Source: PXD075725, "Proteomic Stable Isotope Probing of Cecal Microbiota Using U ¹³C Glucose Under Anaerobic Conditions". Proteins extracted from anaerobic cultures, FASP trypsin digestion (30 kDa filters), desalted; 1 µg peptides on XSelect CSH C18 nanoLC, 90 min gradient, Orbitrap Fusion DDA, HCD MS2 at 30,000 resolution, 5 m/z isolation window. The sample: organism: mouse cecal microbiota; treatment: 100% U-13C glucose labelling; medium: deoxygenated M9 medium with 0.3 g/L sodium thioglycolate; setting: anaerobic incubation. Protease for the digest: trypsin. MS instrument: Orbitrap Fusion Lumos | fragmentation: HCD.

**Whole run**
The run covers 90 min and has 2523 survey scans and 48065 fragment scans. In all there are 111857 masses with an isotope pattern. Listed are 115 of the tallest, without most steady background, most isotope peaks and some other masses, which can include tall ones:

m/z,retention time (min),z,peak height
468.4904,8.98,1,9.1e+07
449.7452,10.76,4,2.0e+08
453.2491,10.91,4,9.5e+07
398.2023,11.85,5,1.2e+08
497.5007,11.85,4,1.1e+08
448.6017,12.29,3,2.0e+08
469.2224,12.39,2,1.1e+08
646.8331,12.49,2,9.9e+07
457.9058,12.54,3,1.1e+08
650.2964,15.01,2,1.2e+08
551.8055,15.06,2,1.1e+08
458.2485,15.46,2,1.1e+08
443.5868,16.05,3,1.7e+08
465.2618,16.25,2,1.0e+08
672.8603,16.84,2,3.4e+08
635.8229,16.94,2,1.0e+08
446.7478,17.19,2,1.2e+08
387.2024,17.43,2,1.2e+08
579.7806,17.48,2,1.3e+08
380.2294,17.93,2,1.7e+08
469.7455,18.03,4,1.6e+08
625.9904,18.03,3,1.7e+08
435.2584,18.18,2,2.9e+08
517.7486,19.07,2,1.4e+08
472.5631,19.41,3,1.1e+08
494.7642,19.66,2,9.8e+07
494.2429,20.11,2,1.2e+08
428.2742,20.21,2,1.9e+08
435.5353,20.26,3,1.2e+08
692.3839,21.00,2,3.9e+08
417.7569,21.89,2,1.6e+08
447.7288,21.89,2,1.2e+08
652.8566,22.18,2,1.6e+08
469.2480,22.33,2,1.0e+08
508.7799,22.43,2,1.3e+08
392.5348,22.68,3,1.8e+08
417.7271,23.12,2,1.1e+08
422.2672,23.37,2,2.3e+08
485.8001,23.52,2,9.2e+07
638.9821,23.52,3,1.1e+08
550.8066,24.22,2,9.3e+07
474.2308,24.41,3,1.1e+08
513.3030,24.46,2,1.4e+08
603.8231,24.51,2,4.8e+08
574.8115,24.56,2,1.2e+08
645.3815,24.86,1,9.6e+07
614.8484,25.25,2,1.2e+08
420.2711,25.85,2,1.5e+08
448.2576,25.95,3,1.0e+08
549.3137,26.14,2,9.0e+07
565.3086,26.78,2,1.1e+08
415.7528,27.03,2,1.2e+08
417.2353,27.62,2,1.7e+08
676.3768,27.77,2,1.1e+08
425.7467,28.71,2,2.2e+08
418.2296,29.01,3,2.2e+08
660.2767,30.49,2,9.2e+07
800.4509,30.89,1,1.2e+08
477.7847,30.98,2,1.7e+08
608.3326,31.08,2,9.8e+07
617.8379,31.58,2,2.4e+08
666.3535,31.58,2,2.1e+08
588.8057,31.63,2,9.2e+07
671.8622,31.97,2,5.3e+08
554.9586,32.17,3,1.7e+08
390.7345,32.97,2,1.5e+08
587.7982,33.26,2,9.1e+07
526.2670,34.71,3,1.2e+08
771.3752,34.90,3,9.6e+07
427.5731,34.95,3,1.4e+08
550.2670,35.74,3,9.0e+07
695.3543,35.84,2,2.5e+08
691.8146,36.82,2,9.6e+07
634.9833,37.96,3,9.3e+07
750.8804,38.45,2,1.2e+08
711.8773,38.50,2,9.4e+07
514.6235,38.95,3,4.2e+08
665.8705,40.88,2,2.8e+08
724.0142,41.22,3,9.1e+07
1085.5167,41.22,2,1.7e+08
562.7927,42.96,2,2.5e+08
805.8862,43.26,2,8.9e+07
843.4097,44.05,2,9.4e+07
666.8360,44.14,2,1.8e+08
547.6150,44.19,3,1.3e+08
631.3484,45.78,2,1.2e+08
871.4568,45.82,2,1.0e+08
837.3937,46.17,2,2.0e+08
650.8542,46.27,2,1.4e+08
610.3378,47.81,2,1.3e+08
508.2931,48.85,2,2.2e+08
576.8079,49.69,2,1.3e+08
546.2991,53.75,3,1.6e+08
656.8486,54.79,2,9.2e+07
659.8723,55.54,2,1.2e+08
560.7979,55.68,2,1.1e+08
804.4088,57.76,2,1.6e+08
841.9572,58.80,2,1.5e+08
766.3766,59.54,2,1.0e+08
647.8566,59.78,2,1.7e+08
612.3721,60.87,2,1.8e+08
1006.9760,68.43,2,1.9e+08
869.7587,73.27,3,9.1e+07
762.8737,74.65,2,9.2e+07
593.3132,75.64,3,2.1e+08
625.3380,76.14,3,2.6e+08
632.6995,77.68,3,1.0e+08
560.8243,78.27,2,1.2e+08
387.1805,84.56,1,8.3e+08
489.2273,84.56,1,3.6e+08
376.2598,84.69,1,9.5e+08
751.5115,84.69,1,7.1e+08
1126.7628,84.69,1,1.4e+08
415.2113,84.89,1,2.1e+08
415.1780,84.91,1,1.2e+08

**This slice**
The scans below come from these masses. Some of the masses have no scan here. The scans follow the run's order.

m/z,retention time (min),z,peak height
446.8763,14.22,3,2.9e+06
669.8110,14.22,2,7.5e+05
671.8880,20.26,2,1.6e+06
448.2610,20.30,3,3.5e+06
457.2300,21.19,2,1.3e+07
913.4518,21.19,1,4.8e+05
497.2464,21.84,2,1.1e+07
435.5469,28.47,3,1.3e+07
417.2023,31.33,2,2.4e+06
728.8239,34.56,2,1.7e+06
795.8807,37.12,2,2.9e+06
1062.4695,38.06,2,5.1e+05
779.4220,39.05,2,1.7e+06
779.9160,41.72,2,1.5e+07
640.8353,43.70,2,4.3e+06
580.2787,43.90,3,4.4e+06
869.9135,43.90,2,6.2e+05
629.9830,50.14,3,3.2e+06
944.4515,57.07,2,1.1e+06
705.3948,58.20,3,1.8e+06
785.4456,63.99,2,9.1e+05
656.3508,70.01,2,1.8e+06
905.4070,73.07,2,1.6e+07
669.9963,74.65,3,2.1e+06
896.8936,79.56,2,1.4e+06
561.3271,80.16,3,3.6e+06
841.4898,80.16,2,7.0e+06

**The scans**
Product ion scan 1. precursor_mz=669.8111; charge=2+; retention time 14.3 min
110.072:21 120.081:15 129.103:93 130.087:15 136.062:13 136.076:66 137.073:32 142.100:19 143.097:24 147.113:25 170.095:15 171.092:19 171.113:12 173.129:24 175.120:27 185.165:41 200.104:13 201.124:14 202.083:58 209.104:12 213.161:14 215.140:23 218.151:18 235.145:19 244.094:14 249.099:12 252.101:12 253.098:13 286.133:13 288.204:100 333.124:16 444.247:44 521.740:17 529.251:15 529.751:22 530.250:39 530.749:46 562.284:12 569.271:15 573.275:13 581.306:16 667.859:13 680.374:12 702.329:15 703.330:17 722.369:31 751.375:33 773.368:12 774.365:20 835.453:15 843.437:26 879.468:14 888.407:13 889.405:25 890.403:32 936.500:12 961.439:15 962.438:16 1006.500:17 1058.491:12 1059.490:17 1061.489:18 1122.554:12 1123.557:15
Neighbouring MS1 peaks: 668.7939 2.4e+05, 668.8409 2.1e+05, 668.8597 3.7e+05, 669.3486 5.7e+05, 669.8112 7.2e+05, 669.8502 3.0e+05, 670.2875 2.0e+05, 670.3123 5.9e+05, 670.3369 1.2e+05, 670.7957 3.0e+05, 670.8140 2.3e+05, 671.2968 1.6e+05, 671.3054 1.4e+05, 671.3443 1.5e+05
Best candidate: SNMYYVHPEAK (firm, 99%)
Explained peaks: 129.103 y1-H2O; 136.076 imm. Y; 202.083 b2; 444.247 y4; 843.437 y7; 147.113 y1; 110.072 imm. H; 218.151 y2; 1006.500 y8; 333.124 b3; 581.306 y5; 569.271 y9²⁺; 130.087 y1-NH3; 201.124 y2-NH3; 680.374 y6

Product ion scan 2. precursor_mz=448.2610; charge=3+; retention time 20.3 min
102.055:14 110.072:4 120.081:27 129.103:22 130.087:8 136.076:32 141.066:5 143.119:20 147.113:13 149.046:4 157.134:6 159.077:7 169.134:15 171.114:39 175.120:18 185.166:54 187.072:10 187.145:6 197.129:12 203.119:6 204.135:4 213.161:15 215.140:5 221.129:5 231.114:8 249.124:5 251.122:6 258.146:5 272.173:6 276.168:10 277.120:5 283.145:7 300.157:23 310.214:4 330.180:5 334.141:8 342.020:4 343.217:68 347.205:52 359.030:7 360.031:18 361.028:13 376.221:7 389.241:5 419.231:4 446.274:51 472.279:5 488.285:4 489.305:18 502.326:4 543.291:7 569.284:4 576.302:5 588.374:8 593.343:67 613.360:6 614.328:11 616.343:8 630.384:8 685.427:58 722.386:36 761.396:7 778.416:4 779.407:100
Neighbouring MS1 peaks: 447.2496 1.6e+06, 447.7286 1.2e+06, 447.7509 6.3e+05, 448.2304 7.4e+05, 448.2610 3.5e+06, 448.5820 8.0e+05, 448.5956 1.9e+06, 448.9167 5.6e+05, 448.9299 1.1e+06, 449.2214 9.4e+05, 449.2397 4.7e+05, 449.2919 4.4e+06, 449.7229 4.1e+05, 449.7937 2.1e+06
Best candidate: KGAATNAVQILEK (good, 90%)
Explained peaks: 129.103 y1-H2O; 102.055 imm. E; 147.113 y1; 614.328 b7; 630.384 y5; 130.087 y1-NH3; 543.291 b6; 613.360 y5-NH3; 258.146 y2-H2O; 389.241 y3; 502.326 y4

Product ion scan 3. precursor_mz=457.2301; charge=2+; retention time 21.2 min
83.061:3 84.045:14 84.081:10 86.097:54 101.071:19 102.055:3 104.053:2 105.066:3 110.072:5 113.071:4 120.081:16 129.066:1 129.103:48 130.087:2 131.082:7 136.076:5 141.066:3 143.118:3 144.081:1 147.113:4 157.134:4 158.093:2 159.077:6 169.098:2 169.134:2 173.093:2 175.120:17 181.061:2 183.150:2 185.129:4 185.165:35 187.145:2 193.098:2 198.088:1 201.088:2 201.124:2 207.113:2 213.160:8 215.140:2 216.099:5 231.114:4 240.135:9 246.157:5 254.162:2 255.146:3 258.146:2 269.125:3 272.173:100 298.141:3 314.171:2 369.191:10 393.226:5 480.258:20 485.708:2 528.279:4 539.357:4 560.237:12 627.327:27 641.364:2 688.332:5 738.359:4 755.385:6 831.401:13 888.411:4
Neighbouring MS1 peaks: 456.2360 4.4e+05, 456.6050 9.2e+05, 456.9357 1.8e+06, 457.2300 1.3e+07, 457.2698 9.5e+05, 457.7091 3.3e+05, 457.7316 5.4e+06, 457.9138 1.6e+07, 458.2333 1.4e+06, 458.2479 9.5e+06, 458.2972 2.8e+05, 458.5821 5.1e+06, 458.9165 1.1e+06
Best candidate: ASQFSFAR (firm, 99%)
Explained peaks: 627.327 y5; 480.258 y4; 101.071 imm. Q; 175.120 y1; 120.081 imm. F; 84.045 imm. Q-NH3; 369.191 y6-H2O²⁺; 131.082 a2; 755.385 y6; 159.077 b2; 246.157 y2; 393.226 y3; 738.359 y6-NH3; 141.066 b2-H2O; 269.125 b3-H2O; 158.093 y1-NH3

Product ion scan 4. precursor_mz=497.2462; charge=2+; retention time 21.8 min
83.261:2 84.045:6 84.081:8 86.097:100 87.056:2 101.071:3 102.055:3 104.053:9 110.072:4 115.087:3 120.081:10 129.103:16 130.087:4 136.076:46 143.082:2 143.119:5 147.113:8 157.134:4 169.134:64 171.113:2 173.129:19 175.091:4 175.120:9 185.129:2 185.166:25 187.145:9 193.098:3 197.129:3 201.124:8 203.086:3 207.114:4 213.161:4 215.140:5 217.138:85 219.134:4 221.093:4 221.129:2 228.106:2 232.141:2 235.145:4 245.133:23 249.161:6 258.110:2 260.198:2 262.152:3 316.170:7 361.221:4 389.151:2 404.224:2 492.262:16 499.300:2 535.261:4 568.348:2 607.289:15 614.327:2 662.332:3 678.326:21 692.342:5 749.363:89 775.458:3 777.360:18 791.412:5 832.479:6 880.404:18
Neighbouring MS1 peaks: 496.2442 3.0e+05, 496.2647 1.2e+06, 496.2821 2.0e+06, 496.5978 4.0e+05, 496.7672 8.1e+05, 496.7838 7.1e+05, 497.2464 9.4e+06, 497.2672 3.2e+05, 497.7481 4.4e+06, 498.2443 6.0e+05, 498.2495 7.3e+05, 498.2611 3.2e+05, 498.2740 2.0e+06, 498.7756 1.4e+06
Best candidate: IMAADMVSR (firm, 99%)
Explained peaks: 86.097 imm. L/I; 749.363 y7; 217.138 a2; 245.133 b2; 678.326 y6; 880.404 y8; 492.262 y4; 607.289 y5; 175.120 y1; 104.053 imm. M; 316.170 b3; 175.091 internal MA-CO; 361.221 y3; 203.086 internal MA; 115.087 internal AA-CO; 262.152 y2; 258.110 internal AAD; 389.151 internal MAAD; 143.082 internal AA

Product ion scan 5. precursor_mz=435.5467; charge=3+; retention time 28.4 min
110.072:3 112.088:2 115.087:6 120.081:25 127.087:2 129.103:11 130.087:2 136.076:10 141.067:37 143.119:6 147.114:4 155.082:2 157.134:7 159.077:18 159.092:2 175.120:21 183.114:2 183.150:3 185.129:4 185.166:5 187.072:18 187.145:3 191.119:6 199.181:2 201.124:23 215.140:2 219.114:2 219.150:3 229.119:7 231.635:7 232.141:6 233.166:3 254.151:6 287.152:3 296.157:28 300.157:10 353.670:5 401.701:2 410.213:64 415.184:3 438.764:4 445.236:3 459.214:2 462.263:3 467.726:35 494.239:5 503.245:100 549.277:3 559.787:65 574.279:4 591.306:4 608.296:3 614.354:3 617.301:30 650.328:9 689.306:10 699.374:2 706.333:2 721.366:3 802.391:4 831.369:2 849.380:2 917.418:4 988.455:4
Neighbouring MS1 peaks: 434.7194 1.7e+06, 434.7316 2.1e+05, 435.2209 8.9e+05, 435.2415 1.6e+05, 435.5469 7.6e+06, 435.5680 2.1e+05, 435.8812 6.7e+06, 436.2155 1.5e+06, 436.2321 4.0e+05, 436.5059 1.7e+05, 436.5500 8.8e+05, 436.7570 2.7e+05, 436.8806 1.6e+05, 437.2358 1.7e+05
Best candidate: ADIADLDEMRR (firm, 99%)
Explained peaks: 503.245 y8²⁺; 559.787 y9²⁺; 410.213 y6²⁺; 467.726 y7²⁺; 617.301 y10²⁺; 296.157 y4²⁺; 201.124 internal DI-CO; 175.120 y1; 187.072 b2; 159.077 a2; 300.157 b3; 689.306 y5-NH3; 157.134 internal IA-CO; 229.119 internal DI; 231.635 y3²⁺; 353.670 y5²⁺; 494.239 y8-H2O²⁺; 574.279 y4-NH3; 917.418 y7-NH3; 591.306 y4; 185.129 internal IA; 802.391 y6-NH3; 988.455 y8-NH3; 462.263 y3; 415.184 internal DIAD; 608.296 y10-H2O²⁺; 445.236 y3-NH3; 287.152 y4-H2O²⁺; 112.088 imm. R-NH3; 706.333 y5; 459.214 y7-NH3²⁺; 401.701 y6-NH3²⁺

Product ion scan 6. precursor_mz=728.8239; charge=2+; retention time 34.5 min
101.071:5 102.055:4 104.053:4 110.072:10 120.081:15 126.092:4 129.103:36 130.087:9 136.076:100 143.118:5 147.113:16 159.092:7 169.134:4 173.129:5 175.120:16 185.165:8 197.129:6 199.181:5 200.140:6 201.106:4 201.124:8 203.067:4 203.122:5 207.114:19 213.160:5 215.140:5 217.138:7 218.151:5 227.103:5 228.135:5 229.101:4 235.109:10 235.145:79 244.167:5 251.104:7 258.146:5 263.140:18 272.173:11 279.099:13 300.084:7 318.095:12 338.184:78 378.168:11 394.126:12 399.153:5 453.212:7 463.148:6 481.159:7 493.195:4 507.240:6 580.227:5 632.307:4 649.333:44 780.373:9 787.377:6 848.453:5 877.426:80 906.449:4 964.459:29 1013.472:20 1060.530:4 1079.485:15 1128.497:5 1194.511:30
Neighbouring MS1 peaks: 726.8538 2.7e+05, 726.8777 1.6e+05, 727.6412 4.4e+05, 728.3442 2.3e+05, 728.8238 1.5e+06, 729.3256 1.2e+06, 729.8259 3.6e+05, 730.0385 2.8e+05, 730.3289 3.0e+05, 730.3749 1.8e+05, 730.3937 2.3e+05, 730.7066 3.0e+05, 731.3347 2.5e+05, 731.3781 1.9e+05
Best candidate: VYDDSPMPVDYR (firm, 99%)
Explained peaks: 136.076 imm. Y; 877.426 y7; 235.145 a2; 338.184 y2; 649.333 y5; 1194.511 y10; 964.459 y8; 263.140 b2; 175.120 y1; 1079.485 y9; 279.099 internal YD; 318.095 internal DDS; 394.126 internal YDD; 378.168 b3; 780.373 y6; 481.159 internal YDDS; 453.212 y3; 300.084 internal DDS-H2O; 251.104 internal YD-CO; 197.129 internal PV; 580.227 b5; 203.067 internal DS; 104.053 imm. M; 493.195 b4; 632.307 y5-NH3; 229.101 internal PM; 169.134 internal PV-CO; 201.106 internal PM-CO

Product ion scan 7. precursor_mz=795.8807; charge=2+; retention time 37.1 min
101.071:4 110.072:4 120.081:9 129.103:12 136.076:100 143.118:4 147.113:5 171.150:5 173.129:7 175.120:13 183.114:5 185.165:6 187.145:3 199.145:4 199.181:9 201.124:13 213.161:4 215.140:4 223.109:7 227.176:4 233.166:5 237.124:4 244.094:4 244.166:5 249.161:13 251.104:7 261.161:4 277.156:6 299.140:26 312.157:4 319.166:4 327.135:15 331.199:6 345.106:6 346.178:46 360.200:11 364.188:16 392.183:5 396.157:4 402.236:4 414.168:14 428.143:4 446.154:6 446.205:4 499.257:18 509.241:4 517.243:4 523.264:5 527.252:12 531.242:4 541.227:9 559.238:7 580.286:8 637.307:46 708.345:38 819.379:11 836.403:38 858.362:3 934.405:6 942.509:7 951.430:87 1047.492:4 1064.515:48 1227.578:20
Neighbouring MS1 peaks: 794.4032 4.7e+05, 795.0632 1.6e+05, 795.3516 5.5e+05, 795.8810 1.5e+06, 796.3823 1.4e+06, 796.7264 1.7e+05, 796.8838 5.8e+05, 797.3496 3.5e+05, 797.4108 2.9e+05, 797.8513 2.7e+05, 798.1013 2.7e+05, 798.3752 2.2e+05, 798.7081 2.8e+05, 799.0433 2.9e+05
Best candidate: LSYYIDQAGGYGQR (firm, 99%)
Explained peaks: 136.076 imm. Y; 951.430 y9; 1064.515 y10; 346.178 b3-H2O; 637.307 y6; 836.403 y8; 708.345 y7; 299.140 internal YY-CO; 1227.578 y11; 499.257 a4; 364.188 b3; 327.135 internal YY; 414.168 internal SYY; 175.120 y1; 249.161 internal YI-CO; 201.124 b2; 527.252 b4; 360.200 y3; 819.379 y8-NH3; 580.286 y5; 173.129 a2; 223.109 internal SY-CO; 251.104 internal SY; 934.405 y9-NH3; 277.156 internal YI; 183.114 b2-H2O; 523.264 y4; 392.183 internal YID; 244.094 internal DQ; 396.157 internal SYY-H2O; 1047.492 y10-NH3; 101.071 imm. Q; 509.241 b4-H2O

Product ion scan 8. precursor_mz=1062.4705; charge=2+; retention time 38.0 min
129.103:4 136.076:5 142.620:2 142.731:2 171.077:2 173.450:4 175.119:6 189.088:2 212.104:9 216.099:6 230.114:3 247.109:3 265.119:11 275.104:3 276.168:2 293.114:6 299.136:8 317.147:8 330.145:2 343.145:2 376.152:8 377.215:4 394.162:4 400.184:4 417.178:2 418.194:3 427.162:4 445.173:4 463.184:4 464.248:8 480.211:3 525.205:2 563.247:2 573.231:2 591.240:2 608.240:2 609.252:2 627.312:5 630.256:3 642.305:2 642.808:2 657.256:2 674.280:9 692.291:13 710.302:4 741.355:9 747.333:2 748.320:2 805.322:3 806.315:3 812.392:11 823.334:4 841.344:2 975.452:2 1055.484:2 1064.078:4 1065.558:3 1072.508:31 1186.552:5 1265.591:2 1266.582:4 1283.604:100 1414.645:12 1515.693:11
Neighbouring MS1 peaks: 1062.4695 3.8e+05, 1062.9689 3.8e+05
Best candidate: EYTSQTMPNPYANYSTTR (firm, 99%)
Explained peaks: 1283.604 y11; 1072.508 y9; 692.291 b6-H2O; 1414.645 y12; 1515.693 y13; 265.119 a2; 812.392 y7; 741.355 y6; 212.104 internal PN; 464.248 y4; 376.152 b3-H2O; 299.136 internal TSQ-H2O; 317.147 internal TSQ; 175.119 y1; 293.114 b2; 216.099 internal SQ; 1186.552 y10; 627.312 y5; 136.076 imm. Y; 394.162 b3; 463.184 b4-H2O; 710.302 b6; 823.334 b7-H2O; 1266.582 y11-NH3; 377.215 y3; 418.194 internal TSQT; 230.114 internal QT; 275.104 b2-H2O; 480.211 internal YTSQ; 1055.484 y9-NH3; 975.452 y8; 171.077 internal TS-H2O; 609.252 b5; 276.168 y2; 189.088 internal TS; 841.344 b7; 591.240 b5-H2O; 642.808 y11²⁺ iso1; 1265.591 y11-H2O; 343.145 internal MPN; 642.305 y11²⁺

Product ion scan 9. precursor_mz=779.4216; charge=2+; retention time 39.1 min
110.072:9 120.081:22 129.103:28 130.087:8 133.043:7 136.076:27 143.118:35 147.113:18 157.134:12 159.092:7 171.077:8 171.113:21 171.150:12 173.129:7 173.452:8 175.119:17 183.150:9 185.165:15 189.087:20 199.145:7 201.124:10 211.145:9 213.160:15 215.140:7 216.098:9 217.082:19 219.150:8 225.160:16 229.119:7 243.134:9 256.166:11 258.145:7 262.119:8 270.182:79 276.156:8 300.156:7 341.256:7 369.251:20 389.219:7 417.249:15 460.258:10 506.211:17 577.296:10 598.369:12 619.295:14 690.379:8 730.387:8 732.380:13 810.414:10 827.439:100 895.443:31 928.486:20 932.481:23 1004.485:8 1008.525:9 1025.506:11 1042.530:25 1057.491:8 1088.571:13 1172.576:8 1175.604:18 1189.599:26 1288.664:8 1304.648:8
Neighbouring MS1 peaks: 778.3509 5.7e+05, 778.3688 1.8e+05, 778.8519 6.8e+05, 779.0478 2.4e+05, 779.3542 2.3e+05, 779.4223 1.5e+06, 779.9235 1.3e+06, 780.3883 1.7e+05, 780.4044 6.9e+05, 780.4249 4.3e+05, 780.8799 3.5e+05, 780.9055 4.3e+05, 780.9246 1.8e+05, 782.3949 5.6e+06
Best candidate: GIVVFNTPGANANGVK (firm, 99%)
Explained peaks: 827.439 y9; 270.182 b3; 143.118 a2; 129.103 y1-H2O; 1189.599 y12; 1042.530 y11; 120.081 imm. F; 171.113 b2; 928.486 y10; 369.251 b4; 147.113 y1; 417.249 y4; 185.165 internal IV-CO; 213.160 internal IV; 171.150 internal VV-CO; 1025.506 y11-NH3; 810.414 y9-NH3; 460.258 internal VVFN; 216.098 internal NT; 1172.576 y12-NH3; 130.087 y1-NH3; 1288.664 y13; 262.119 internal FN; 730.387 y8; 341.256 a4; 199.145 internal VV
Another precursor seems to contribute: SEGNC(+57.02)IYLIDDEK/2 at m/z 778.35, with 217.082 b2; 276.156 y2; 506.211 y4; 619.295 y5; 732.380 y6; 895.443 y7; 1008.525 y8

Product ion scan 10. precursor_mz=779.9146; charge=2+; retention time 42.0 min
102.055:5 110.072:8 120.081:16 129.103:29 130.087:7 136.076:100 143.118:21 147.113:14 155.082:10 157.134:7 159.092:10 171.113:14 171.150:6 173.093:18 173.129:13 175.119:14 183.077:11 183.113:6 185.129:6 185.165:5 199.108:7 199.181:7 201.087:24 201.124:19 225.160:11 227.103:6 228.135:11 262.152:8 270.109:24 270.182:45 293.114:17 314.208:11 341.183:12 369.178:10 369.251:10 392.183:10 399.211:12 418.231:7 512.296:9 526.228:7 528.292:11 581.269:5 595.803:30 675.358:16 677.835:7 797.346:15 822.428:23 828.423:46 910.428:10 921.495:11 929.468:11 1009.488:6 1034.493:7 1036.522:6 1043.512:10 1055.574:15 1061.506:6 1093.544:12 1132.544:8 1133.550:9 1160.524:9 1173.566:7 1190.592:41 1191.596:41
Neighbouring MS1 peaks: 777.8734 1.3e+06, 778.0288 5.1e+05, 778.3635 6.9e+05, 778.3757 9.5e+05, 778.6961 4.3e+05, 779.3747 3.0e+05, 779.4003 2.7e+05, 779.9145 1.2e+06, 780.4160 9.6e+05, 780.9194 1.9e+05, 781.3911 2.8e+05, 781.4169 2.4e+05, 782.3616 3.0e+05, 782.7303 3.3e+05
Compared with scan 9, this peptide measures about 0.99 Da heavier. The peaks in common include scan 9's b2, b3, b4 and y1. Shifted by that mass: scan 9's y4 to 418.231, y9 to 828.423, y10 to 929.468, y11 to 1043.512, y12 to 1190.592.
Best candidate: GIVVFNTPGANAN(+0.98)GVK (good, 90%)
Explained peaks: 828.423 y9; 270.182 b3; 1191.596 y12 iso1; 1190.592 y12; 129.103 y1-H2O; 143.118 a2; 120.081 imm. F; 171.113 b2; 147.113 y1; 929.468 y10; 369.251 b4; 1043.512 y11; 526.228 internal PGANAN(+0.98); 418.231 y4; 130.087 y1-NH3; 1173.566 y12-NH3

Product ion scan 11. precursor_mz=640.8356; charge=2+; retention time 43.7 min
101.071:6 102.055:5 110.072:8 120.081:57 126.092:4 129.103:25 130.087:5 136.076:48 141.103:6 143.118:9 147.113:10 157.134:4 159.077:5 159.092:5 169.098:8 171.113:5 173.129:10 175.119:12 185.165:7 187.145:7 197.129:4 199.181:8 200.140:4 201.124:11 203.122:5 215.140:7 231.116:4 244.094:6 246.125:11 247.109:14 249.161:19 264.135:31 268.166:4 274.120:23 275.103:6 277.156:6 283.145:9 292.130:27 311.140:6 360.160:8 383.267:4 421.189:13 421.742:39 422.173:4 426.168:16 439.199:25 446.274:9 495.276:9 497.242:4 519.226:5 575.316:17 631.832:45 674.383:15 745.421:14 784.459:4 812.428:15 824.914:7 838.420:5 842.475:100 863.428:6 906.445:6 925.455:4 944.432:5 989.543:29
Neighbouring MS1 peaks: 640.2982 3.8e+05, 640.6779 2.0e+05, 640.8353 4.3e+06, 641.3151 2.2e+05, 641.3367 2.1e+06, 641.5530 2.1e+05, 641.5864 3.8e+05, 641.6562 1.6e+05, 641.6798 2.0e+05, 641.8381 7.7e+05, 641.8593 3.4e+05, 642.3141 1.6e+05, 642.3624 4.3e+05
Best candidate: QYFPAVETGLR (firm, 99%)
Explained peaks: 842.475 y8; 120.081 imm. F; 136.076 imm. Y; 631.832 prec-H2O²⁺; 421.742 y8²⁺; 264.135 a2; 989.543 y9; 292.130 b2; 439.199 b3; 274.120 b2-H2O; 575.316 y5; 674.383 y6; 745.421 y7; 421.189 b3-H2O; 175.119 y1; 495.276 y9²⁺; 143.118 internal AV-CO; 446.274 y4; 283.145 internal YF-CO; 169.098 internal PA; 141.103 internal PA-CO; 101.071 a1; 275.103 b2-NH3; 311.140 internal YF; 171.113 internal AV; 102.055 imm. E; 519.226 b4-NH3; 159.077 internal TG; 422.173 b3-NH3; 268.166 internal PAV

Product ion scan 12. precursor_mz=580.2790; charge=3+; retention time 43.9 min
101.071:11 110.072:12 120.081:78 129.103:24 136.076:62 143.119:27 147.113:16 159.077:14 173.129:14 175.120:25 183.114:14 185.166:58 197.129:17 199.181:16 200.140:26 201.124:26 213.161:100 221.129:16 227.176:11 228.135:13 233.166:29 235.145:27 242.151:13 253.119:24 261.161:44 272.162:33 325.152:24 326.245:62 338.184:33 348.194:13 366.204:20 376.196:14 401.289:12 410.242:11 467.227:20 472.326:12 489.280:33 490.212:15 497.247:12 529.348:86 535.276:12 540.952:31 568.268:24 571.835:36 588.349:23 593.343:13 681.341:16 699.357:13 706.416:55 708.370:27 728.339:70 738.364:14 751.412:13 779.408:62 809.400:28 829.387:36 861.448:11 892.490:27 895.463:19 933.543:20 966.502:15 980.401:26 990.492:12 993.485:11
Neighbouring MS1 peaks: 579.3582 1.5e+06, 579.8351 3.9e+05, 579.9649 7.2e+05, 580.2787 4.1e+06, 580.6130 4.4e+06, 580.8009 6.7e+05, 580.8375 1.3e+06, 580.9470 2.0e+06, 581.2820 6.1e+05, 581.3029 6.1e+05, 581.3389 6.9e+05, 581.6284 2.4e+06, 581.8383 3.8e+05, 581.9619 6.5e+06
Best candidate: GELHMIGATTFNEYR (firm, 99%)
Explained peaks: 120.081 imm. F; 728.339 y5; 136.076 imm. Y; 829.387 y6; 338.184 y2; 272.162 a3; 809.400 b8; 175.120 y1; 467.227 y3; 681.341 b6; 738.364 b7; 159.077 a2; 242.151 internal IGA; 497.247 b10-H2O²⁺; 110.072 imm. H; 993.485 b10-H2O

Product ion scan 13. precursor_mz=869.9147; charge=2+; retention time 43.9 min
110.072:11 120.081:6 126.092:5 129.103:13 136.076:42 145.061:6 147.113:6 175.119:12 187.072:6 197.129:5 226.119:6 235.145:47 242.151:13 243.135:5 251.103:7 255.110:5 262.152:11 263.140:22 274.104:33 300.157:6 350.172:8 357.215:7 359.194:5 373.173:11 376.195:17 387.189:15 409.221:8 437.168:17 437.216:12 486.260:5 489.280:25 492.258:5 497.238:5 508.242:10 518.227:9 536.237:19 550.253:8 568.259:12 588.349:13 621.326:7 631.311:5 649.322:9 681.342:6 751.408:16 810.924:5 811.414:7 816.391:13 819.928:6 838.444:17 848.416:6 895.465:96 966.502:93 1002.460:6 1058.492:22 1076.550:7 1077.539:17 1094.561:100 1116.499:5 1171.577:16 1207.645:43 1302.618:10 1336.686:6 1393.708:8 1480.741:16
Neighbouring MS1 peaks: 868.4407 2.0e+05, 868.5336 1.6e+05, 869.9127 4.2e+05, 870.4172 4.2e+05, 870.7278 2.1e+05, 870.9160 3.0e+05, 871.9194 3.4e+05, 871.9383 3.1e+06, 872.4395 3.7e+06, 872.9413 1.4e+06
Best candidate: GELHMIGATTFNEYR (good, 90%)
Explained peaks: 136.076 imm. Y; 1058.492 y9; 1171.577 y10; 175.119 y1; 437.216 b4; 568.259 b5; 110.072 imm. H; 1302.618 y11; 409.221 a4; 187.072 b2; 681.342 b6; 120.081 imm. F; 300.157 b3

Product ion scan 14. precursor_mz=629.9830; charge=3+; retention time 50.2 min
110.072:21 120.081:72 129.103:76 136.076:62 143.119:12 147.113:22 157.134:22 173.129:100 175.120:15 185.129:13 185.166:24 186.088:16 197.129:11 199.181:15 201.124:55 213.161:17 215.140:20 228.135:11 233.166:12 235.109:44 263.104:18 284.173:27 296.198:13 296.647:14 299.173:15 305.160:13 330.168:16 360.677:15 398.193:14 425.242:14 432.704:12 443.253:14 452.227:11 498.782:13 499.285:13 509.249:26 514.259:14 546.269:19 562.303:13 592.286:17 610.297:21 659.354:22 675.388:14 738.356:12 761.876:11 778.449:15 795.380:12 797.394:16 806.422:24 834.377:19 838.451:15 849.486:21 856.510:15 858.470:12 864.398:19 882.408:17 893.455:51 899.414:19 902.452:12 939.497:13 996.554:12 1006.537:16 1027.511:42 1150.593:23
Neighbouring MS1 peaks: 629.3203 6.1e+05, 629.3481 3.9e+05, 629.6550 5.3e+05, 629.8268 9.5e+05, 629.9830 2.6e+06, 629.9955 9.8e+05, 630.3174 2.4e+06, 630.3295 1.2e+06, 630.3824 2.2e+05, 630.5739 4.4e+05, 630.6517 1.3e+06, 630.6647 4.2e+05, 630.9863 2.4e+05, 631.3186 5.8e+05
Best candidate: HGGSLGTQGSLSFLFDHK (firm, 99%)
Explained peaks: 129.103 y1-H2O; 120.081 imm. F; 893.455 y7; 284.173 y2; 509.249 b6; 806.422 y6; 1150.593 y10; 147.113 y1; 659.354 y5; 110.072 imm. H; 610.297 b7; 864.398 b10-H2O; 546.269 y4; 882.408 b10; 592.286 b7-H2O; 1006.537 y8; 360.677 b8-H2O²⁺; 398.193 b9²⁺; 296.647 b7-H2O²⁺; 795.380 b9; 738.356 b8; 432.704 b10-H2O²⁺; 452.227 b5

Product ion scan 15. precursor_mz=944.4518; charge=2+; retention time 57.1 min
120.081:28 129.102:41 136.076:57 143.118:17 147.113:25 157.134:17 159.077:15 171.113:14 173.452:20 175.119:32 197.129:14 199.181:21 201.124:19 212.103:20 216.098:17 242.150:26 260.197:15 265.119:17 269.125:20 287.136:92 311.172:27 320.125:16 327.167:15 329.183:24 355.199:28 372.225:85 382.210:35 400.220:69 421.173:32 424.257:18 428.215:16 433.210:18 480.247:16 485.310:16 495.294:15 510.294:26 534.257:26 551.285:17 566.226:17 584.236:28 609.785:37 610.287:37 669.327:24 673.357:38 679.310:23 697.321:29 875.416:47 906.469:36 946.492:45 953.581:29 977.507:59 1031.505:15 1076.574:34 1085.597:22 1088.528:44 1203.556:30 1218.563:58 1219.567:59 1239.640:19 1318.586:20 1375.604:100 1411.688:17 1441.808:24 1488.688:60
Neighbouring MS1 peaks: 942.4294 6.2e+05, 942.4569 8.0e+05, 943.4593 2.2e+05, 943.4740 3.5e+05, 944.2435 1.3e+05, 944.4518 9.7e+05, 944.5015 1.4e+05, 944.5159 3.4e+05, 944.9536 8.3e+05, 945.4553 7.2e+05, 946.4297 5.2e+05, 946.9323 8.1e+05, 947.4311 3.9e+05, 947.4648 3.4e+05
Best candidate: ASAGILGDDGGVSDYSYLK (firm, 99%)
Explained peaks: 1375.604 y13; 287.136 b4; 372.225 a5; 400.220 b5; 1488.688 y14; 136.076 imm. Y; 875.416 y7; 1088.528 y10; 129.102 y1-H2O; 673.357 y5; 382.210 b5-H2O; 1203.556 y11; 510.294 y4; 242.150 internal AGI; 147.113 y1; 329.183 internal SAGI; 1318.586 y12; 212.103 b3-H2O; 269.125 b4-H2O; 216.098 internal SAG; 159.077 b2; 495.294 b6-H2O; 260.197 y2; 1031.505 y9

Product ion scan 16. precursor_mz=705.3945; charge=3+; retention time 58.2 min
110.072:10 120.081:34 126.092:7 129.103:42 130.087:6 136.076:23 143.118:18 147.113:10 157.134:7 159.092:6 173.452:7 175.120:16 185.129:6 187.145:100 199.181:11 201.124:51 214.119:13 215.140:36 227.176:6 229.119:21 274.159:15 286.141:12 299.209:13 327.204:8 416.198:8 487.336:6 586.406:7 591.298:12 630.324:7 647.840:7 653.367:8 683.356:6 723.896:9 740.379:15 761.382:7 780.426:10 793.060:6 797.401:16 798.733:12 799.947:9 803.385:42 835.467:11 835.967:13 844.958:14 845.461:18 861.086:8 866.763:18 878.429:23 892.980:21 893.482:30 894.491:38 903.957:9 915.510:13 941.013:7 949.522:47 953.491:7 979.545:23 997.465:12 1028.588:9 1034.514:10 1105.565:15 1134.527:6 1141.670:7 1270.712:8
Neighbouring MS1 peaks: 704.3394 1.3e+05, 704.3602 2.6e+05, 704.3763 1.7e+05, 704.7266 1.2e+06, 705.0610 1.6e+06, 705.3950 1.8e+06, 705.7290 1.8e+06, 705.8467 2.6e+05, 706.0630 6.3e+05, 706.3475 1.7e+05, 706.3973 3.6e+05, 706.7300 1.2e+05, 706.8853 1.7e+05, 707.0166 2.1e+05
Best candidate: GVGIVEIASKDKESIDAALAK (good, 90%)
Explained peaks: 201.124 y2-NH3; 129.103 a2; 894.491 y17²⁺; 979.545 y19²⁺; 845.461 y16²⁺ iso1; 844.958 y16²⁺; 299.209 a4; 214.119 b3; 147.113 y1; 723.896 y14²⁺; 1270.712 y12-H2O; 653.367 y19³⁺; 327.204 b4; 130.087 y1-NH3

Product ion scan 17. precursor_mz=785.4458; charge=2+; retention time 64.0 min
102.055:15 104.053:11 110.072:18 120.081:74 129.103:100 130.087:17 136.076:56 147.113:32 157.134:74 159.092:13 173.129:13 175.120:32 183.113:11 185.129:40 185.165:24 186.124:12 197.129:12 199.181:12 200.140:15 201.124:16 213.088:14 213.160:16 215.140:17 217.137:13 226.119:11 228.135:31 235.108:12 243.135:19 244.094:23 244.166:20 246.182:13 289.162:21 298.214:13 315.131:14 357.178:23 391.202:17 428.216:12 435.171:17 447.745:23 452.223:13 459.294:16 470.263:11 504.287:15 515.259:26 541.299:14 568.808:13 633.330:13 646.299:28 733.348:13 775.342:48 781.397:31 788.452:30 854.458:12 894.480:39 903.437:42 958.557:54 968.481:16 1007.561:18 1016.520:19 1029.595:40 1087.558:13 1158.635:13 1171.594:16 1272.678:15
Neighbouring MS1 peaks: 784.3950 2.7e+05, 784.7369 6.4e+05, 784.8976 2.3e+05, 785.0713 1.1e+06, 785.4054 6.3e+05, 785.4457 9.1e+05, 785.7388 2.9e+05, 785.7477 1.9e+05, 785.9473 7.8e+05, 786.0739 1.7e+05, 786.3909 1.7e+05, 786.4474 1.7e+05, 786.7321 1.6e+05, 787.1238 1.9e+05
Best candidate: AILNEAGLTLDNVVK (firm, 99%)
Explained peaks: 129.103 y1-H2O; 157.134 a2; 958.557 y9; 185.129 b2; 1029.595 y10; 147.113 y1; 788.452 y7; 357.178 internal LNE; 130.087 y1-NH3; 459.294 y4; 1272.678 y12; 102.055 imm. E; 315.131 internal NEA; 541.299 b5; 1158.635 y11; 298.214 b3; 246.182 y2; 428.216 internal LNEA; 470.263 internal ILNE
Another precursor seems to contribute: RPQEAQALLEEAIKEMPENR/3 at m/z 784.74, with 175.120 y1; 289.162 y2; 515.259 y4; 646.299 y5; 775.342 y6; 781.397 b7; 894.480 b8; 903.437 y7; 1007.561 b9; 1016.520 y8; 1087.558 y9

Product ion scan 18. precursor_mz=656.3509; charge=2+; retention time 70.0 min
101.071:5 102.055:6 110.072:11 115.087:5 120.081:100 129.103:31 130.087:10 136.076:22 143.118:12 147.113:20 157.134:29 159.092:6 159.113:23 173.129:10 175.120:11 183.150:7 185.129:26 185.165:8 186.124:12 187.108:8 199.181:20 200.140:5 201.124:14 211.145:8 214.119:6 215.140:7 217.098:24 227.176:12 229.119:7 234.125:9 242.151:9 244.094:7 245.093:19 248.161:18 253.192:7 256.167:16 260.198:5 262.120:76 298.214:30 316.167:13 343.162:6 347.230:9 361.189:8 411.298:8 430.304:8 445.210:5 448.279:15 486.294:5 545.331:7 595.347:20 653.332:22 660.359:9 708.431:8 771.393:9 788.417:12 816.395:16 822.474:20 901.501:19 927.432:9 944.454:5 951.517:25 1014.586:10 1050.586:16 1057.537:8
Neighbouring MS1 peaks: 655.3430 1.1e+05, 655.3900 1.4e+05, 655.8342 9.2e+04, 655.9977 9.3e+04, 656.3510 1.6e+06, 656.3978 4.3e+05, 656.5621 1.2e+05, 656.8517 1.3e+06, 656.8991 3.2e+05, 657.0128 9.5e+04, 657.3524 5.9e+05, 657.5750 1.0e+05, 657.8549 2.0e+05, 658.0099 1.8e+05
Best candidate: FNVENLFTVTK (firm, 99%)
Explained peaks: 120.081 imm. F; 262.120 b2; 129.103 y1-H2O; 951.517 y8; 822.474 y7; 147.113 y1; 595.347 y5; 245.093 b2-NH3; 248.161 y2; 1050.586 y9; 448.279 y4; 130.087 y1-NH3; 347.230 y3; 234.125 a2; 708.431 y6; 361.189 b3; 102.055 imm. E; 343.162 internal NVE

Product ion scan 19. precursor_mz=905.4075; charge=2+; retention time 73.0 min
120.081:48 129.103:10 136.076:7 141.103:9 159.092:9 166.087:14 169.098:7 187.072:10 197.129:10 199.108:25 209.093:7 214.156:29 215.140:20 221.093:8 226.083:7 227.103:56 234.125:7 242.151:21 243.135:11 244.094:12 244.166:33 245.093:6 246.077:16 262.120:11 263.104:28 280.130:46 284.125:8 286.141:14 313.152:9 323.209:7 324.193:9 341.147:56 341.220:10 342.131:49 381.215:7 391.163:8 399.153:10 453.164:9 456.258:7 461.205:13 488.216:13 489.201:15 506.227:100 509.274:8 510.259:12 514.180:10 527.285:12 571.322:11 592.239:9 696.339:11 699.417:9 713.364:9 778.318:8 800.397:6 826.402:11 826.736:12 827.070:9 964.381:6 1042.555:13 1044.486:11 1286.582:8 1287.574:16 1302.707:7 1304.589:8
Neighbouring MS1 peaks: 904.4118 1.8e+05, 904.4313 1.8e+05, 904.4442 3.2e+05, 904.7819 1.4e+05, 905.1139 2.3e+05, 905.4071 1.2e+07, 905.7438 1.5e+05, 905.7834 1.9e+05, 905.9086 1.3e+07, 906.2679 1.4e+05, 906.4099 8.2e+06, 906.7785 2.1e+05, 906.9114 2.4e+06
Best candidate: QIVGEWSNFNEPENF (firm, 99%)
Explained peaks: 506.227 y4; 341.147 internal NEP; 227.103 internal EP; 120.081 imm. F; 280.130 y2; 214.156 a2; 263.104 y2-NH3; 199.108 internal EP-CO; 242.151 b2; 1287.574 b11-NH3; 489.201 y4-NH3; 166.087 y1; 286.141 internal VGE; 488.216 y4-H2O; 510.259 b5-NH3; 527.285 b5; 244.094 internal NE; 262.120 y2-H2O; 1044.486 b9-NH3; 696.339 b6-NH3; 341.220 b3; 187.072 internal GE; 159.092 imm. W; 324.193 b3-NH3; 713.364 b6; 391.163 y3-H2O; 1304.589 b11; 1286.582 b11-H2O; 509.274 b5-H2O; 323.209 b3-H2O; 209.093 internal EP-H2O; 226.083 internal NE-H2O; 381.215 b4-NH3; 800.397 b7

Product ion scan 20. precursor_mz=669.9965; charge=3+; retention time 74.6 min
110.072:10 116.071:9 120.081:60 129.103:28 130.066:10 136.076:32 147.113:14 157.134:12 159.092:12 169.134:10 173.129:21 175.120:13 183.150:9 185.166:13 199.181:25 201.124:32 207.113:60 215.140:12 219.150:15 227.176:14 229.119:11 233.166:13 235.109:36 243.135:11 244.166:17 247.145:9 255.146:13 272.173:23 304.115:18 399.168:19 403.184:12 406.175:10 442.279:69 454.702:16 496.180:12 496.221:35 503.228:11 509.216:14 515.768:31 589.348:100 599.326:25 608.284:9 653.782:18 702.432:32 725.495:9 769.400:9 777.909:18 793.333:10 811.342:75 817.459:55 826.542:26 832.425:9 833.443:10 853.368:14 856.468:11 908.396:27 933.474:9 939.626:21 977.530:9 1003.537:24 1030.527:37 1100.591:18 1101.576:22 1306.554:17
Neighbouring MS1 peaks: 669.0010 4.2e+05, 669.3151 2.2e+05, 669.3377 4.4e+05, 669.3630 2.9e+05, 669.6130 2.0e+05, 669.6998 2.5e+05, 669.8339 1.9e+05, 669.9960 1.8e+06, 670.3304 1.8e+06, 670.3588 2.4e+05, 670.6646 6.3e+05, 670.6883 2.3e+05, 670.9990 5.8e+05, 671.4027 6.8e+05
Best candidate: MAIHQDDPPWDIFGIPR (firm, 99%)
Explained peaks: 589.348 y5; 811.342 b7; 442.279 y4; 120.081 imm. F; 817.459 y7; 496.221 internal DPPW; 201.124 internal DI-CO; 702.432 y6; 908.396 b8; 599.326 y10²⁺; 1003.537 y8; 272.173 y2; 399.168 internal PWD; 653.782 b11²⁺; 1100.591 y9; 1306.554 b11; 454.702 b8²⁺; 255.146 y2-NH3; 175.120 y1; 159.092 imm. W; 496.180 internal HQDD; 503.228 b9²⁺; 229.119 internal DI; 110.072 imm. H; 793.333 b7-H2O; 406.175 b7²⁺

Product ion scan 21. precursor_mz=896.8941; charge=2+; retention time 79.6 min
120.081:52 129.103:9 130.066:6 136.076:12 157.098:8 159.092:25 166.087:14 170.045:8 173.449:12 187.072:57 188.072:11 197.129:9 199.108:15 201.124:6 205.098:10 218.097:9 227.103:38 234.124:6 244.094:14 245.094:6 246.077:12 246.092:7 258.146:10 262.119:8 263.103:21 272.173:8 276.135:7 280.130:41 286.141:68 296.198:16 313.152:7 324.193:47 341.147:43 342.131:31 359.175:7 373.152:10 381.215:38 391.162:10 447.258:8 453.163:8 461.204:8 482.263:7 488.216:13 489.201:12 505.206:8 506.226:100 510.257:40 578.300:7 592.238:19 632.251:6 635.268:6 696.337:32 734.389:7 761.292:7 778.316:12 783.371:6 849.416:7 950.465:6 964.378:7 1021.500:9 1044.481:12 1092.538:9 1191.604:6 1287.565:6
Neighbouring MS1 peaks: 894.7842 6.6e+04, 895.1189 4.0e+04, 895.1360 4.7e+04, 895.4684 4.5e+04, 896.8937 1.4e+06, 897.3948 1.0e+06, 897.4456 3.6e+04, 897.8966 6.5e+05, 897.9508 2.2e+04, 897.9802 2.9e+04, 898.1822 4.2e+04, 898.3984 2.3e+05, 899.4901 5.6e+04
Against scan 19, the neutral mass is about 17.03 Da lighter. The peaks in common include scan 19's y1, y2 and y4. Shifted by that mass: that scan's b3 to 324.193, b5 to 510.257, b6 to 696.337, b7 to 783.371, b11 to 1287.565.
Best candidate: (-17.03)-QIVGEWSNFNEPENF (firm, 99%)
Explained peaks: 506.226 y4; 286.141 internal VGE; 187.072 internal GE; 120.081 imm. F; 324.193 b3; 341.147 internal NEP; 280.130 y2; 510.257 b5; 227.103 internal EP; 381.215 b4; 696.337 b6; 159.092 imm. W; 263.103 y2-NH3; 296.198 a3; 199.108 internal EP-CO; 244.094 internal NE; 166.087 y1; 488.216 y4-H2O; 1044.481 b9; 489.201 y4-NH3; 373.152 internal GEW; 391.162 y3-H2O; 197.129 a2; 129.103 internal VG-CO; 505.206 internal NFNE; 262.119 y2-H2O; 157.098 internal VG; 482.263 a5; 635.268 y5; 1287.565 b11; 783.371 b7

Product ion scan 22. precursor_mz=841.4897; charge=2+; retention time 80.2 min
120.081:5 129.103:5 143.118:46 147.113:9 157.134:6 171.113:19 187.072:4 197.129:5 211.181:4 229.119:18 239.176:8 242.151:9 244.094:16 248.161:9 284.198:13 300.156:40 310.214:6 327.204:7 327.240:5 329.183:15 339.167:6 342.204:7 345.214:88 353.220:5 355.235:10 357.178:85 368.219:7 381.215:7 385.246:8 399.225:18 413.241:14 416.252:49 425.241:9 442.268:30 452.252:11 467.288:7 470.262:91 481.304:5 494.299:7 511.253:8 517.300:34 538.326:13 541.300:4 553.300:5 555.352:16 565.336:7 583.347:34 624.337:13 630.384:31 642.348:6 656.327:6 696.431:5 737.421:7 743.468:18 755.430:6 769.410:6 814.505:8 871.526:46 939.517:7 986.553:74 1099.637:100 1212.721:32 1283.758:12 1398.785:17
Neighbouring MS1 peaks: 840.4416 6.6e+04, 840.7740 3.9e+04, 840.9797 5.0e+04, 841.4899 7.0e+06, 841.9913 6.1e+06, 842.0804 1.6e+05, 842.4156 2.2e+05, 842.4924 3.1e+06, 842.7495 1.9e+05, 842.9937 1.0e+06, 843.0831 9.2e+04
Best candidate: GIIDAILDGAILTAPTK (fair, 75%); or anything else (speculative, 25%)
Explained peaks: 1099.637 y11; 470.262 b5; 345.214 y3; 357.178 internal LDGA; 986.553 y10; 416.252 y4; 871.526 y9; 143.118 a2; 300.156 internal IDA; 517.300 y5; 583.347 b6; 1212.721 y12; 630.384 y6; 442.268 a5; 171.113 b2; 743.468 y7; 399.225 b4; 229.119 internal ID; 1398.785 y14; 555.352 a6; 244.094 internal DGA; 413.241 internal IIDA; 284.198 b3; 1283.758 y13; 452.252 b5-H2O; 355.235 internal GAIL; 242.151 internal GAI; 248.161 y2; 147.113 y1; 814.505 y8; 327.204 y3-H2O; 381.215 b4-H2O; 565.336 b6-H2O; 939.517 b10; 342.204 internal IID; 129.103 y1-H2O; 696.431 b7; 187.072 internal DA

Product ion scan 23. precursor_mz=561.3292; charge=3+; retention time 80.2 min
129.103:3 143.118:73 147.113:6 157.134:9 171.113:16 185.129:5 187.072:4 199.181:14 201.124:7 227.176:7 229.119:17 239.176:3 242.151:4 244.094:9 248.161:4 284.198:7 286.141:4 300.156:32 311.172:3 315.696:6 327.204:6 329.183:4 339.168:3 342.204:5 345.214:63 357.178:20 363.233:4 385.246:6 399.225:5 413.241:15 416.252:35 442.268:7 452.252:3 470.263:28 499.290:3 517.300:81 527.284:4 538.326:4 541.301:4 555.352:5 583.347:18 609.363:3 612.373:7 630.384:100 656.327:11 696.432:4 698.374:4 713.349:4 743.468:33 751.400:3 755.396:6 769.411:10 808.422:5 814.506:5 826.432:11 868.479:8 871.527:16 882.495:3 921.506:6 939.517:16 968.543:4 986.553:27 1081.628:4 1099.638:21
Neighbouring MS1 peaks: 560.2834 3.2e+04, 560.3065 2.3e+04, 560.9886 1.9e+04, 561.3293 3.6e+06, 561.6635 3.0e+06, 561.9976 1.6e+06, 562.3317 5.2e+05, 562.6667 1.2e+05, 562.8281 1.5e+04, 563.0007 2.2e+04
Best candidate: GIIDAILDGAILTAPTK (fair, 75%); or anything else (speculative, 25%)
Explained peaks: 630.384 y6; 517.300 y5; 143.118 a2; 345.214 y3; 416.252 y4; 743.468 y7; 300.156 internal IDA; 470.263 b5; 986.553 y10; 1099.638 y11; 357.178 internal LDGA; 583.347 b6; 229.119 internal ID; 171.113 b2; 939.517 b10; 871.527 y9; 413.241 internal IIDA; 199.181 internal II-CO; 157.134 internal AI-CO; 244.094 internal DGA; 868.479 b9; 612.373 y6-H2O; 227.176 internal II; 201.124 internal ID-CO; 442.268 a5; 284.198 b3; 327.204 y3-H2O; 315.696 y6²⁺; 147.113 y1; 921.506 b10-H2O; 814.506 y8; 399.225 b4; 555.352 a6; 185.129 internal AI; 342.204 internal IID; 187.072 internal DA; 248.161 y2; 286.141 internal LDG; 1081.628 y11-H2O; 363.233 y7-H2O²⁺; 696.432 b7; 242.151 internal GAI; 968.543 y10-H2O; 129.103 y1-H2O; 499.290 y5-H2O; 452.252 b5-H2O

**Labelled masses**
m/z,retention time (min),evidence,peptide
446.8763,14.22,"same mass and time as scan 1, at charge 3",SNMYYVHPEAK
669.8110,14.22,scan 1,SNMYYVHPEAK
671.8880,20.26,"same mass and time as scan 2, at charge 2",KGAATNAVQILEK
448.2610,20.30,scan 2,KGAATNAVQILEK
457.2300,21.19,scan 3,ASQFSFAR
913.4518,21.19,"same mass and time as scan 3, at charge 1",ASQFSFAR
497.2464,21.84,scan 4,IMAADMVSR
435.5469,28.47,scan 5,ADIADLDEMRR
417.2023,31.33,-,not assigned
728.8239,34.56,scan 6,VYDDSPMPVDYR
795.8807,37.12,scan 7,LSYYIDQAGGYGQR
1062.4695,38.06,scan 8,EYTSQTMPNPYANYSTTR
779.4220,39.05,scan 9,GIVVFNTPGANANGVK
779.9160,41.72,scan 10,GIVVFNTPGANAN(+0.98)GVK
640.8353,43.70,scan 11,QYFPAVETGLR
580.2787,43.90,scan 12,GELHMIGATTFNEYR
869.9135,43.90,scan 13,GELHMIGATTFNEYR
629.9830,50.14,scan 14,HGGSLGTQGSLSFLFDHK
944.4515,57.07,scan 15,ASAGILGDDGGVSDYSYLK
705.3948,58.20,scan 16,GVGIVEIASKDKESIDAALAK
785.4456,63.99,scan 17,AILNEAGLTLDNVVK
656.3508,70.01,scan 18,FNVENLFTVTK
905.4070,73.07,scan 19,QIVGEWSNFNEPENF
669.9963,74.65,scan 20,MAIHQDDPPWDIFGIPR
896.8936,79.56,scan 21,(-17.03)-QIVGEWSNFNEPENF
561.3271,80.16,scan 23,GIIDAILDGAILTAPTK (uncertain)
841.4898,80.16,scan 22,GIIDAILDGAILTAPTK (uncertain)